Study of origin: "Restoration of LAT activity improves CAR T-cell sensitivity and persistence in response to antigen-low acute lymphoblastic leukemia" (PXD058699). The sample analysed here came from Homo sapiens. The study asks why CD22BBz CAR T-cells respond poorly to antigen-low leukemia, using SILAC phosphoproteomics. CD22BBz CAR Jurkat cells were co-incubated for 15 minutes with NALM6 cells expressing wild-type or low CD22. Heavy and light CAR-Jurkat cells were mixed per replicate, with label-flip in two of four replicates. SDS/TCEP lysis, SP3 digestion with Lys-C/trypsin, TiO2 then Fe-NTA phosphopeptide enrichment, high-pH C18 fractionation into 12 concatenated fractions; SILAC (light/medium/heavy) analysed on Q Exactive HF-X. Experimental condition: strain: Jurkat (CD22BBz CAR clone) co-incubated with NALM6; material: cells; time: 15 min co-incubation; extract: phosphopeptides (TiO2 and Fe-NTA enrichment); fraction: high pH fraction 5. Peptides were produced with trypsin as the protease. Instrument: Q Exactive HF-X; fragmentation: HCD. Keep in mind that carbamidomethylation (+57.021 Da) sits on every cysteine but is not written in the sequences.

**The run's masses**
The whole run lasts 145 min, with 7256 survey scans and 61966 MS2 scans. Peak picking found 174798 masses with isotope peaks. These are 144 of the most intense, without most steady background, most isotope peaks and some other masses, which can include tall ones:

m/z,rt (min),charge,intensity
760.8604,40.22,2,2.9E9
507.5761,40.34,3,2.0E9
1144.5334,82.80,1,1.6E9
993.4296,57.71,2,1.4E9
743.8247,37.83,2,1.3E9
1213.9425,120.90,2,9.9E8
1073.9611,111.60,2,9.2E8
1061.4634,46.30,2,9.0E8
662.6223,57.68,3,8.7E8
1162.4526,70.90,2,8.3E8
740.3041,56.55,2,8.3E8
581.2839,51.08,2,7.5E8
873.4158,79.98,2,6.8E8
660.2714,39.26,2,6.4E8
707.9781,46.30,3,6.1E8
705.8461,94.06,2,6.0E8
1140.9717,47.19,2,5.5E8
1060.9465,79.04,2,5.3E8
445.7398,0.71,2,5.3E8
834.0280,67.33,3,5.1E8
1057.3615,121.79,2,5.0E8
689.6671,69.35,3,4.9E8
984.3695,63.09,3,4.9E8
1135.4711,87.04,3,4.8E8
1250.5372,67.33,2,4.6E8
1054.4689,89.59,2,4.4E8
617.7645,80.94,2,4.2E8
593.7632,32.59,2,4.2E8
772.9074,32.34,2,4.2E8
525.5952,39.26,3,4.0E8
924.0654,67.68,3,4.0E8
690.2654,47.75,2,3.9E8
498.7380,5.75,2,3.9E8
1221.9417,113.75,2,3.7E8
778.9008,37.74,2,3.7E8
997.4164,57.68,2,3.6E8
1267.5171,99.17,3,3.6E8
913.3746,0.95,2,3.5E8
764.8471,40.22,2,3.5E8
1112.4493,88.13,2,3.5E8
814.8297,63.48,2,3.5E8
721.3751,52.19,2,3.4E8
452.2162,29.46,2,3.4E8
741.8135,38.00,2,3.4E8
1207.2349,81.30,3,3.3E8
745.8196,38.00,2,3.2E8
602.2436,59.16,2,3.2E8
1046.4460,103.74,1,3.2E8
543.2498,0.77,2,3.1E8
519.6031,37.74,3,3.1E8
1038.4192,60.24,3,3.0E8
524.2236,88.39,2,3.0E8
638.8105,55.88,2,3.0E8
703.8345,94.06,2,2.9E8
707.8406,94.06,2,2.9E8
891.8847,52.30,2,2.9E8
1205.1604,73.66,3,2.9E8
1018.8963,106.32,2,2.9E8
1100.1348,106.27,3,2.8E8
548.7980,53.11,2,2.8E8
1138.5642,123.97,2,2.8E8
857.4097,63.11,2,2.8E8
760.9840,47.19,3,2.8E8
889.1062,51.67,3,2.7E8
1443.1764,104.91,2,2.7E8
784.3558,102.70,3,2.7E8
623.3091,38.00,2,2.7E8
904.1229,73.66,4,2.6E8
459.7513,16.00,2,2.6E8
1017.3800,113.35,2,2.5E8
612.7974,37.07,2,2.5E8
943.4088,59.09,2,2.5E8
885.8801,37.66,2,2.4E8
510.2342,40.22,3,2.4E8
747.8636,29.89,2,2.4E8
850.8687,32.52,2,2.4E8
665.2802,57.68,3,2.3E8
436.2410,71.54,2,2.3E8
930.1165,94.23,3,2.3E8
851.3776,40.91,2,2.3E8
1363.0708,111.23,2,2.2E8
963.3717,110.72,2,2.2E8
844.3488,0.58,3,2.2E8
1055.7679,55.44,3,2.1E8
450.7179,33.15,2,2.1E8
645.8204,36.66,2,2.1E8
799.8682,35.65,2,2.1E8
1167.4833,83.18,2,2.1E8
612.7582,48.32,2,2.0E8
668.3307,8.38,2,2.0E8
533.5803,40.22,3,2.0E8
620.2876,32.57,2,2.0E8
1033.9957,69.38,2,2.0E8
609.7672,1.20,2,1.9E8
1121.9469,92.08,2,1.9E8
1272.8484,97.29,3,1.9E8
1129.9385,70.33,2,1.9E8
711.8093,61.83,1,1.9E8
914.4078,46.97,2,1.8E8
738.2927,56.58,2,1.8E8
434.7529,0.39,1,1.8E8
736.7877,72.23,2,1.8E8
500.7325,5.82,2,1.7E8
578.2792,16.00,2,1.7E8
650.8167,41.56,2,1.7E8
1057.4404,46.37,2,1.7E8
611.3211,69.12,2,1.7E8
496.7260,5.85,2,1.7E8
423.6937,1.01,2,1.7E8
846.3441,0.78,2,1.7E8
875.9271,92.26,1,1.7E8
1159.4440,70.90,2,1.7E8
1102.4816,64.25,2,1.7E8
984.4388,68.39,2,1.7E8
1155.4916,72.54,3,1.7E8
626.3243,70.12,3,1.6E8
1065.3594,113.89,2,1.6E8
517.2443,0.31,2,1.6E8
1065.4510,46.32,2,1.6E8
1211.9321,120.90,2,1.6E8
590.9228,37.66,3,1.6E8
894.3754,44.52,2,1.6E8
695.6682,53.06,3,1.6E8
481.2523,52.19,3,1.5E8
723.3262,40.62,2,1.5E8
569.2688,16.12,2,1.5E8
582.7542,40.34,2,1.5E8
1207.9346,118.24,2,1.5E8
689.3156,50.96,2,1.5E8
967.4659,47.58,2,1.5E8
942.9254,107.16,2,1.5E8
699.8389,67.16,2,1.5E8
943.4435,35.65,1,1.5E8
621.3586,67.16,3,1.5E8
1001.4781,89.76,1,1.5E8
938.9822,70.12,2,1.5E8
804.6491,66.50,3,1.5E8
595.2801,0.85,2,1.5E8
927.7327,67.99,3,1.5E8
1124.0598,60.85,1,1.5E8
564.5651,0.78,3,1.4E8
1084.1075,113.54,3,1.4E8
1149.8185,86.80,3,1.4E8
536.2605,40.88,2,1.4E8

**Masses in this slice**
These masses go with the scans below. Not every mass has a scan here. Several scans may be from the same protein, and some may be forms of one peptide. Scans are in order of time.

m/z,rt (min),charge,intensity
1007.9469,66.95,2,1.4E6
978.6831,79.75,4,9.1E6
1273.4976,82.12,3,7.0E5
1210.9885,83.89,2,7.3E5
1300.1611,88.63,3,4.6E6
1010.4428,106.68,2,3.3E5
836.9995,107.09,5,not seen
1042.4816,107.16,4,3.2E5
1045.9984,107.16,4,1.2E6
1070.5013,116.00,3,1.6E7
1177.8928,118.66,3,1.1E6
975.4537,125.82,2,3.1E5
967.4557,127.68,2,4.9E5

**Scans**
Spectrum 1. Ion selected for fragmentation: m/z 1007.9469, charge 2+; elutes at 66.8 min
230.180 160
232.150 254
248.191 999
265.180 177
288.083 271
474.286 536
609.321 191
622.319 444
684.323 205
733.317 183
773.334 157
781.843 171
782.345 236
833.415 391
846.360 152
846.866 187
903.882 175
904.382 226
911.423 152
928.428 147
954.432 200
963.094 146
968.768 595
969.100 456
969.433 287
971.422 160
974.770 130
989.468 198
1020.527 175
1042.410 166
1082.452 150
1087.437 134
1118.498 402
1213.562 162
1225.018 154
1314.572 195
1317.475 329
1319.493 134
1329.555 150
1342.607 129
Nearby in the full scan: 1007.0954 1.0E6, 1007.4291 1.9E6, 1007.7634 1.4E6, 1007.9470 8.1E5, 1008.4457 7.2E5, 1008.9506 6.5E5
Hits:
1. NGNTNSLNLSS(ph)PNPMENK(+4), 0.70
2. NGNTNSLNLS(ph)SPNPMENK(+4), 0.15
The peaks do not settle the modification site.
Fragment ions (top candidate):
y2+ 265.180
y5+ 622.319
y7+ 833.415
y9+ 1087.437
y11+ 1314.572
y9-H3PO4+ 989.468
b9-NH3+ 911.423

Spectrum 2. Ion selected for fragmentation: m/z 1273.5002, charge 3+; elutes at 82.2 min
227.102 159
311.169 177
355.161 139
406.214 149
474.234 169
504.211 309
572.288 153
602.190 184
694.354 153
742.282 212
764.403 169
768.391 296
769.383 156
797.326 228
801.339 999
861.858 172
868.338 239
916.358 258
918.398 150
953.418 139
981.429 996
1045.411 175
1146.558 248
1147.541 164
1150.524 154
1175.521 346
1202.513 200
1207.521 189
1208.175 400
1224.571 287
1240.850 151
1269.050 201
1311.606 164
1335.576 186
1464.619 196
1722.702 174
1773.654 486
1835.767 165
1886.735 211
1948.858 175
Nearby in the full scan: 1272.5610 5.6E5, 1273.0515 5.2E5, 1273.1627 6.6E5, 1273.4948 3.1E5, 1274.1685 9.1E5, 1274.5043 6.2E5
Hits:
1. GSAPHSESDLPEQEEEILGS(ph)DDDEQEDPNDYCK(+4), 0.75
2. GSAPHSESDLPEQEEEILGSDDDEQEDPNDY(ph)CK(+4), 0.15
The peaks do not settle the modification site.
Fragment ions (top candidate):
y2+ 311.169
y3+ 474.234
b9+ 868.338
b10+ 981.429
b12+ 1207.521
b13+ 1335.576
b14+ 1464.619
b15++ 797.326
b16+ 1722.702
b16++ 861.858
b17+ 1835.767
b17++ 918.398
b18+ 1948.858
precursor-H3PO4+++ 1240.850
int(PEQ) 355.161
int(PEQEEE) 742.282

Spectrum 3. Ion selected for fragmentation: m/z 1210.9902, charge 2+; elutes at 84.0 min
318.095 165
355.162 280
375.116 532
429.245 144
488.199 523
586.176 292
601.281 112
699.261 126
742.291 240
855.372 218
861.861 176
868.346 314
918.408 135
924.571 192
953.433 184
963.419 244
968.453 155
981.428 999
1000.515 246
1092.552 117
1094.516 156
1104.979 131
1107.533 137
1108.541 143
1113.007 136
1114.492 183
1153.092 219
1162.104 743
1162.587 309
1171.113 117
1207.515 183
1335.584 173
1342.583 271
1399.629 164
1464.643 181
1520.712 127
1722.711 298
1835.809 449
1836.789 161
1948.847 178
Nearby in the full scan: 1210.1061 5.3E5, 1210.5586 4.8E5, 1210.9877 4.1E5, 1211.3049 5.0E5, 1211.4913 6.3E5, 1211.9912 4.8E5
Hits:
1. GSAPHSESDLPEQEEEILGS(ph)DD, 0.90
Fragment ions:
y5+ 586.176
y6+ 699.261
b9+ 868.346
b10+ 981.428
b12+ 1207.515
b13+ 1335.584
b16+ 1722.711
b16++ 861.861
b17+ 1835.809
b17++ 918.408
y3-H3PO4+ 318.095
y4-H3PO4+ 375.116
y5-H3PO4+ 488.199
y6-H3PO4+ 601.281
b10-H2O+ 963.419
a10+ 953.433
int(PEQ) 355.162
int(PEQEEE) 742.291

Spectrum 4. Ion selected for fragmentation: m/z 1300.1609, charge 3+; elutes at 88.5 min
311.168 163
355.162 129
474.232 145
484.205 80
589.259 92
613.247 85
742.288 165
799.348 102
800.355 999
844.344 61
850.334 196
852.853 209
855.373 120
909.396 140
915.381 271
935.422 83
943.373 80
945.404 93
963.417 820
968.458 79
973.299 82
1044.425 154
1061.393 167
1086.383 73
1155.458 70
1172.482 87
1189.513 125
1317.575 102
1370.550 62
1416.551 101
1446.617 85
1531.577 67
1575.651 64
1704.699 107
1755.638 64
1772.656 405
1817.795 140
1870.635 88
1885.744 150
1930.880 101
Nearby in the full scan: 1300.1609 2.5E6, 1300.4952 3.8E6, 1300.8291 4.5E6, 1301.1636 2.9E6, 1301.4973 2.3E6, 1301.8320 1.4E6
Hits:
1. GSAPHS(ph)ESDLPEQEEEILGS(ph)DDDEQEDPNDYCK(+4), 0.35
2. GSAPHSES(ph)DLPEQEEEILGS(ph)DDDEQEDPNDYCK(+4), 0.35
3. GS(ph)APHSESDLPEQEEEILGS(ph)DDDEQEDPNDYCK(+4), 0.30
The peaks do not settle the modification site.
Fragment ions (top candidate):
y2+ 311.168
y3+ 474.232
y4+ 589.259
y6+ 800.355
y7+ 915.381
y8+ 1044.425
y9+ 1172.482
y11+ 1416.551
y12+ 1531.577
y15+ 1870.635
b10+ 1061.393
y9-NH3+ 1155.458
y15-H3PO4+ 1772.656
y16-H3PO4+ 1885.744
y16-H3PO4++ 943.373
y23-H3PO4++ 1370.550
b9-H3PO4+ 850.334
b10-H3PO4+ 963.417
b12-H3PO4+ 1189.513
b13-H3PO4+ 1317.575
b14-H3PO4+ 1446.617
b15-H3PO4+ 1575.651
b16-H3PO4+ 1704.699
b16-H3PO4++ 852.853
b17-H3PO4+ 1817.795
b17-H3PO4++ 909.396
b18-H3PO4+ 1930.880
int(PEQ) 355.162
int(PEQE) 484.205
int(PEQEE) 613.247
int(PEQEEE) 742.288

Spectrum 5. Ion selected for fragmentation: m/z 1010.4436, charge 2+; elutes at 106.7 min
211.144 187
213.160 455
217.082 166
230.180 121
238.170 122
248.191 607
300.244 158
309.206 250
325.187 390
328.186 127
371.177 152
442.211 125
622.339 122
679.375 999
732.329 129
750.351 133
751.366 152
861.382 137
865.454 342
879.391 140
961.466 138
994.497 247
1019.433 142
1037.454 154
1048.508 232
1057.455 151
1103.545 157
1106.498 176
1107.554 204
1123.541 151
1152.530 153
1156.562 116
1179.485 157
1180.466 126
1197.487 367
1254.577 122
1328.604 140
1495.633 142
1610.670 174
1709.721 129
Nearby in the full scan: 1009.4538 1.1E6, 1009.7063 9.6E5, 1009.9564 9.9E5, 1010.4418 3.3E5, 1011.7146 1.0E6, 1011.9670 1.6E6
Hits:
1. VIVDGS(ph)DMEEWPCIASK(+4), 0.99
Fragment ions:
y2+ 238.170
y3+ 309.206
y6+ 679.375
y7+ 865.454
y8+ 994.497
y9+ 1123.541
y10+ 1254.577
b2+ 213.160
y14-H3PO4+ 1610.670
b10-H3PO4+ 1057.455
int(IVD) 328.186
int(PCI) 371.177
int(PCIA) 442.211

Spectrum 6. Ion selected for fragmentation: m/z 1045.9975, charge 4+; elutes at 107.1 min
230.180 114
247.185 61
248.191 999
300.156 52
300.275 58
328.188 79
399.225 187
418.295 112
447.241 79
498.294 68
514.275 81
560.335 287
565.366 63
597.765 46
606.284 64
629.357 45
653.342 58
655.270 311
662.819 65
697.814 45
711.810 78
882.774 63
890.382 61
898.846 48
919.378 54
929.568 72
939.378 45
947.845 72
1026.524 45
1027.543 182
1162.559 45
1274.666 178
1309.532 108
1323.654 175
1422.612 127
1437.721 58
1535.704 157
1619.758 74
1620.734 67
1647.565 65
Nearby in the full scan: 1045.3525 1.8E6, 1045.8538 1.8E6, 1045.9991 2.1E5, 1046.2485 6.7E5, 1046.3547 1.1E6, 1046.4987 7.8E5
Hits:
1. TR(+6)GGS(ph)PYNQFDIIPGDTLGGHTGPAGDSWLPAK(+4)S(ph)PPTNK(+4), 0.50
2. T(ph)R(+6)GGSPYNQFDIIPGDTLGGHTGPAGDSWLPAK(+4)S(ph)PPTNK(+4), 0.05
The peaks do not settle the modification site.
Fragment ions (top candidate):
y5+ 560.335
y9+ 1027.543
y9++ 514.275
y26++ 1323.654
y26+++ 882.774
b8+ 919.378
b11+ 1309.532
b11++ 655.270
b12+ 1422.612
b12++ 711.810
b13+ 1535.704
y6-H3PO4+ 629.357
y9-H3PO4+ 929.568
y26-H3PO4++ 1274.666
b5-H3PO4+ 447.241
b11-H3PO4++ 606.284
b12-H3PO4++ 662.819
b13-H3PO4+ 1437.721

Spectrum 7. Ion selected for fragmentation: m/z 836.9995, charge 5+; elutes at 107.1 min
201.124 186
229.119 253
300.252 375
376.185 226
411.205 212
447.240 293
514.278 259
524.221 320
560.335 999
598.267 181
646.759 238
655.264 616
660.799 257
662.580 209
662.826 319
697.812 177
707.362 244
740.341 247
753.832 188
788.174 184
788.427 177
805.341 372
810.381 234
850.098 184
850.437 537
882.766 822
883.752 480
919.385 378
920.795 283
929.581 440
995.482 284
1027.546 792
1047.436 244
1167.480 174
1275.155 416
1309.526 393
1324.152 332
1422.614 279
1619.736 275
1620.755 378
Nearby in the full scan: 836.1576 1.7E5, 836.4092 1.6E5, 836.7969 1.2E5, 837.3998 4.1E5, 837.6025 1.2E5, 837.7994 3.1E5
Hits:
1. TR(+6)GGS(ph)PYNQFDIIPGDTLGGHTGPAGDSWLPAK(+4)S(ph)PPTNK(+4), 0.85
Fragment ions:
y5+ 560.335
y9+ 1027.546
y9++ 514.278
y12++ 707.362
y26+++ 882.766
b7+ 805.341
b8+ 919.385
b9+ 1047.436
b9++ 524.221
b11+ 1309.526
b11++ 655.264
b12+ 1422.614
y9-H3PO4+ 929.581
b5-H3PO4+ 447.240
b8-H3PO4++ 411.205
b11-NH3++ 646.759
b12-H3PO4++ 662.826
int(DI-CO) 201.124
int(DI) 229.119
int(FDI) 376.185

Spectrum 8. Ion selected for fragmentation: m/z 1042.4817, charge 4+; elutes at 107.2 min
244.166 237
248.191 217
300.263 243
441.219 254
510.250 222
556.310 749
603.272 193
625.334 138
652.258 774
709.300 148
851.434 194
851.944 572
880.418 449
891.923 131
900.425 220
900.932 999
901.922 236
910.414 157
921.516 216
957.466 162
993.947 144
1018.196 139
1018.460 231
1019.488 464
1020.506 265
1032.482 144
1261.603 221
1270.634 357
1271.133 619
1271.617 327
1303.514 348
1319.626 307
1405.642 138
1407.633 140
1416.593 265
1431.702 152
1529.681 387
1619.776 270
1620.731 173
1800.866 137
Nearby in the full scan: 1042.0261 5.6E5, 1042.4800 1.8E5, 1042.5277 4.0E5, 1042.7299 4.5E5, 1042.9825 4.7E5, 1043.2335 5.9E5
Hits:
1. TRGGS(ph)PYNQFDIIPGDTLGGHTGPAGDSWLPAKS(ph)PPTNK, 0.50
2. T(ph)RGGSPYNQFDIIPGDTLGGHTGPAGDSWLPAKS(ph)PPTNK, 0.10
The peaks do not settle the modification site.
Fragment ions (top candidate):
y5+ 556.310
y9+ 1019.488
y9++ 510.250
y17++ 901.922
y26++ 1319.626
b11+ 1303.514
b11++ 652.258
b12+ 1416.593
b13+ 1529.681
y6-H3PO4+ 625.334
y9-H3PO4+ 921.516
y26-H3PO4++ 1270.634
b5-H3PO4+ 441.219
b11-H3PO4++ 603.272
b13-H3PO4+ 1431.702
y26-H3PO4++ isotope 1271.133

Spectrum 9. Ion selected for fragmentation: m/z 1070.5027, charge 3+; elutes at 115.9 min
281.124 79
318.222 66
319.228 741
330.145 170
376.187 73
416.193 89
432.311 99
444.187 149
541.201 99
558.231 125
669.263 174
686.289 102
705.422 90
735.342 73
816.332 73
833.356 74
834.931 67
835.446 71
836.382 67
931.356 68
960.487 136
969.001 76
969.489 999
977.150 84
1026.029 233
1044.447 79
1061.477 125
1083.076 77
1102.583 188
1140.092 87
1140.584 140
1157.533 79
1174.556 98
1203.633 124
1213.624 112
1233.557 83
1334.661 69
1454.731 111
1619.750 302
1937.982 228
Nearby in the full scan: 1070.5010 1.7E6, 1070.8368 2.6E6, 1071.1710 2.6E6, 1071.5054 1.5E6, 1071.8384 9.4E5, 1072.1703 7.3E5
Hits:
1. GGS(ph)PYNQFDIIPGDTLGGHTGPAGDSWLPAK(+4), 0.90
Fragment ions:
y3+ 319.228
y4+ 432.311
y6+ 705.422
y11+ 1102.583
y12+ 1203.633
y15+ 1454.731
y17++ 834.931
y20+ 1937.982
y20++ 969.489
y21++ 1026.029
y23++ 1140.092
y24++ 1213.624
y26++ 1334.661
y20-H2O++ 960.487
b4-H3PO4+ 281.124
b5-H3PO4+ 444.187
b6-H3PO4+ 558.231
b7-H3PO4+ 686.289
b8-H3PO4+ 833.356
b10-H3PO4+ 1061.477
b11-H3PO4+ 1174.556
int(FDI) 376.187

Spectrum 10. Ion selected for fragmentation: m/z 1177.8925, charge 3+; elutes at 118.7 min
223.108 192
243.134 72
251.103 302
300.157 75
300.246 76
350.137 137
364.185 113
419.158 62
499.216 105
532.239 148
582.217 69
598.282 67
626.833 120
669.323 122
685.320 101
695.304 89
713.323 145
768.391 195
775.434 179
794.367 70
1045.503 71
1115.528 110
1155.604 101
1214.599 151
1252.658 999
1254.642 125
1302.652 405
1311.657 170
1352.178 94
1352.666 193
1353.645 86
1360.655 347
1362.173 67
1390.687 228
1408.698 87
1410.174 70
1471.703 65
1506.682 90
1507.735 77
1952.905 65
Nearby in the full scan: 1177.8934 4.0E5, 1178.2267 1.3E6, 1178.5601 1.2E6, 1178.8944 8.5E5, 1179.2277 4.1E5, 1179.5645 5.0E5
Hits:
1. SYIEGYVPSQADVAVFEAVSS(ph)PPPADLCHALR(+6), 0.80
2. SYIEGYVPSQADVAVFEAVS(ph)SPPPADLCHALR(+6), 0.10
The peaks do not settle the modification site.
Fragment ions (top candidate):
y6+ 775.434
y10+ 1155.604
y11+ 1252.658
y11++ 626.833
y13+ 1506.682
y17+ 1952.905
y25++ 1360.655
y26++ 1410.174
b2+ 251.103
b3+ 364.185
y25-H3PO4++ 1311.657
b5-H2O+ 532.239
b6-H2O+ 695.304
b7-H2O+ 794.367
a2+ 223.108
int(IE) 243.134
int(IEG) 300.157
int(EGY) 350.137
int(PSQAD) 499.216
int(PSQADV) 598.282

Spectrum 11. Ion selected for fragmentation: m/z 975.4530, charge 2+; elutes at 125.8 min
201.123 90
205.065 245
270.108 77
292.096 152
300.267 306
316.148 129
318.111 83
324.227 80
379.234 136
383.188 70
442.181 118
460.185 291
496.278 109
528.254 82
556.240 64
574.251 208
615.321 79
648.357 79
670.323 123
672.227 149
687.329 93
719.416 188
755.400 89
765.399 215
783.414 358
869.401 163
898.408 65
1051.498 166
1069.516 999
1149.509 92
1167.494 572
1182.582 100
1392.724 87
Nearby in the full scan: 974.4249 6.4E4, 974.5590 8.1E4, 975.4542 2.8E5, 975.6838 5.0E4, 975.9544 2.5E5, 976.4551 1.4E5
Hits:
1. M(ox)GSPAPLLPGDLLGGGSDS(ph)I, 0.65
2. M(ox)GSPAPLLPGDLLGGGS(ph)DSI, 0.35
The peaks do not settle the modification site.
Fragment ions (top candidate):
y7+ 672.227
y12+ 1167.494
b2+ 205.065
b3+ 292.096
b5+ 460.185
b7+ 670.323
b8+ 783.414
b15+ 1392.724
y2-H3PO4+ 201.123
y3-H3PO4+ 316.148
y7-H3PO4+ 574.251
y8-H3PO4+ 687.329
y12-H3PO4+ 1069.516
b5-H2O+ 442.181
b8-H2O+ 765.399
int(PGD) 270.108
int(PLL) 324.227
int(PAPL) 379.234
int(PGDLL) 496.278

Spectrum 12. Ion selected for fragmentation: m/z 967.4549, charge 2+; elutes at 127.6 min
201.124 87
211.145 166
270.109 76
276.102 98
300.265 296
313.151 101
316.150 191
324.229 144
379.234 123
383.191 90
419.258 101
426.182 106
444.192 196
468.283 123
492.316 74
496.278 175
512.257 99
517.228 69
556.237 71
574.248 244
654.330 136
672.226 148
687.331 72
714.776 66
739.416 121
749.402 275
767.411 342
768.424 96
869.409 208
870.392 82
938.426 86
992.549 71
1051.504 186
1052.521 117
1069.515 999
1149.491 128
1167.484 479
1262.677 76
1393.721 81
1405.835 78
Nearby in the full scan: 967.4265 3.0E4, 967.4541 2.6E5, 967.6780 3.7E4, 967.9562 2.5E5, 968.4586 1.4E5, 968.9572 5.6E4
Hits:
1. MGSPAPLLPGDLLGGGSDS(ph)I, 0.70
2. MGSPAPLLPGDLLGGGS(ph)DSI, 0.20
The peaks do not settle the modification site.
Fragment ions (top candidate):
y7+ 672.226
y12+ 1167.484
b3+ 276.102
b5+ 444.192
b7+ 654.330
b8+ 767.411
b13+ 1262.677
y2-H3PO4+ 201.124
y3-H3PO4+ 316.150
y6-H3PO4+ 517.228
y7-H3PO4+ 574.248
y8-H3PO4+ 687.331
y12-H3PO4+ 1069.515
y12-H2O+ 1149.491
b5-H2O+ 426.182
b8-H2O+ 749.402
a8+ 739.416
int(PL) 211.145
int(PGD) 270.109
int(GSPA) 313.151
int(PLL) 324.229
int(PAPL) 379.234
int(LPGD) 383.191
int(PAPLL) 492.316
int(PGDLL) 496.278

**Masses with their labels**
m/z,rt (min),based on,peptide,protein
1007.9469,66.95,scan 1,NGNTNSLNLSS(ph)PNPMENK(+4) (site uncertain),TNRC6B
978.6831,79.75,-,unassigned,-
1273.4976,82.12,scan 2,GSAPHSESDLPEQEEEILGS(ph)DDDEQEDPNDYCK(+4) (site uncertain),SRPK1
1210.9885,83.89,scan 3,GSAPHSESDLPEQEEEILGS(ph)DD,SRPK1
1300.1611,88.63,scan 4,GSAPHS(ph)ESDLPEQEEEILGS(ph)DDDEQEDPNDYCK(+4) (site uncertain),SRPK1
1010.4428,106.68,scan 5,VIVDGS(ph)DMEEWPCIASK(+4),TNRC6B
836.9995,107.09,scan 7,TR(+6)GGS(ph)PYNQFDIIPGDTLGGHTGPAGDSWLPAK(+4)S(ph)PPTNK(+4),TNRC6B
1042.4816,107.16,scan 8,TRGGS(ph)PYNQFDIIPGDTLGGHTGPAGDSWLPAKS(ph)PPTNK (only a guess),"TNRC6B, if the peptide is right"
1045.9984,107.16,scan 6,TR(+6)GGS(ph)PYNQFDIIPGDTLGGHTGPAGDSWLPAK(+4)S(ph)PPTNK(+4) (uncertain),"TNRC6B, if the peptide is right"
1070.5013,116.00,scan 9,GGS(ph)PYNQFDIIPGDTLGGHTGPAGDSWLPAK(+4),TNRC6B
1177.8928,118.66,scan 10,SYIEGYVPSQADVAVFEAVSS(ph)PPPADLCHALR(+6) (site uncertain),EEF1B2
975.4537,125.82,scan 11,M(ox)GSPAPLLPGDLLGGGSDS(ph)I (site uncertain),TNRC6B
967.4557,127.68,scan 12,MGSPAPLLPGDLLGGGSDS(ph)I (site uncertain),TNRC6B

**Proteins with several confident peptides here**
- Scans 1, 5, 7, 9, 11 and 12: 5 peptides of Trinucleotide repeat-containing gene 6B protein (TNRC6B, Q9UPQ9). These scans cover residues 190-206, 375-392, 1428-1466 and 1814-1833 of its 1833 residues. Scans 6 and 8 may belong here too.
- Scans 2, 3 and 4: 2 peptides of SRSF protein kinase 1 (SRPK1, Q96SB4). These scans cover residues 32-64 of its 655 residues.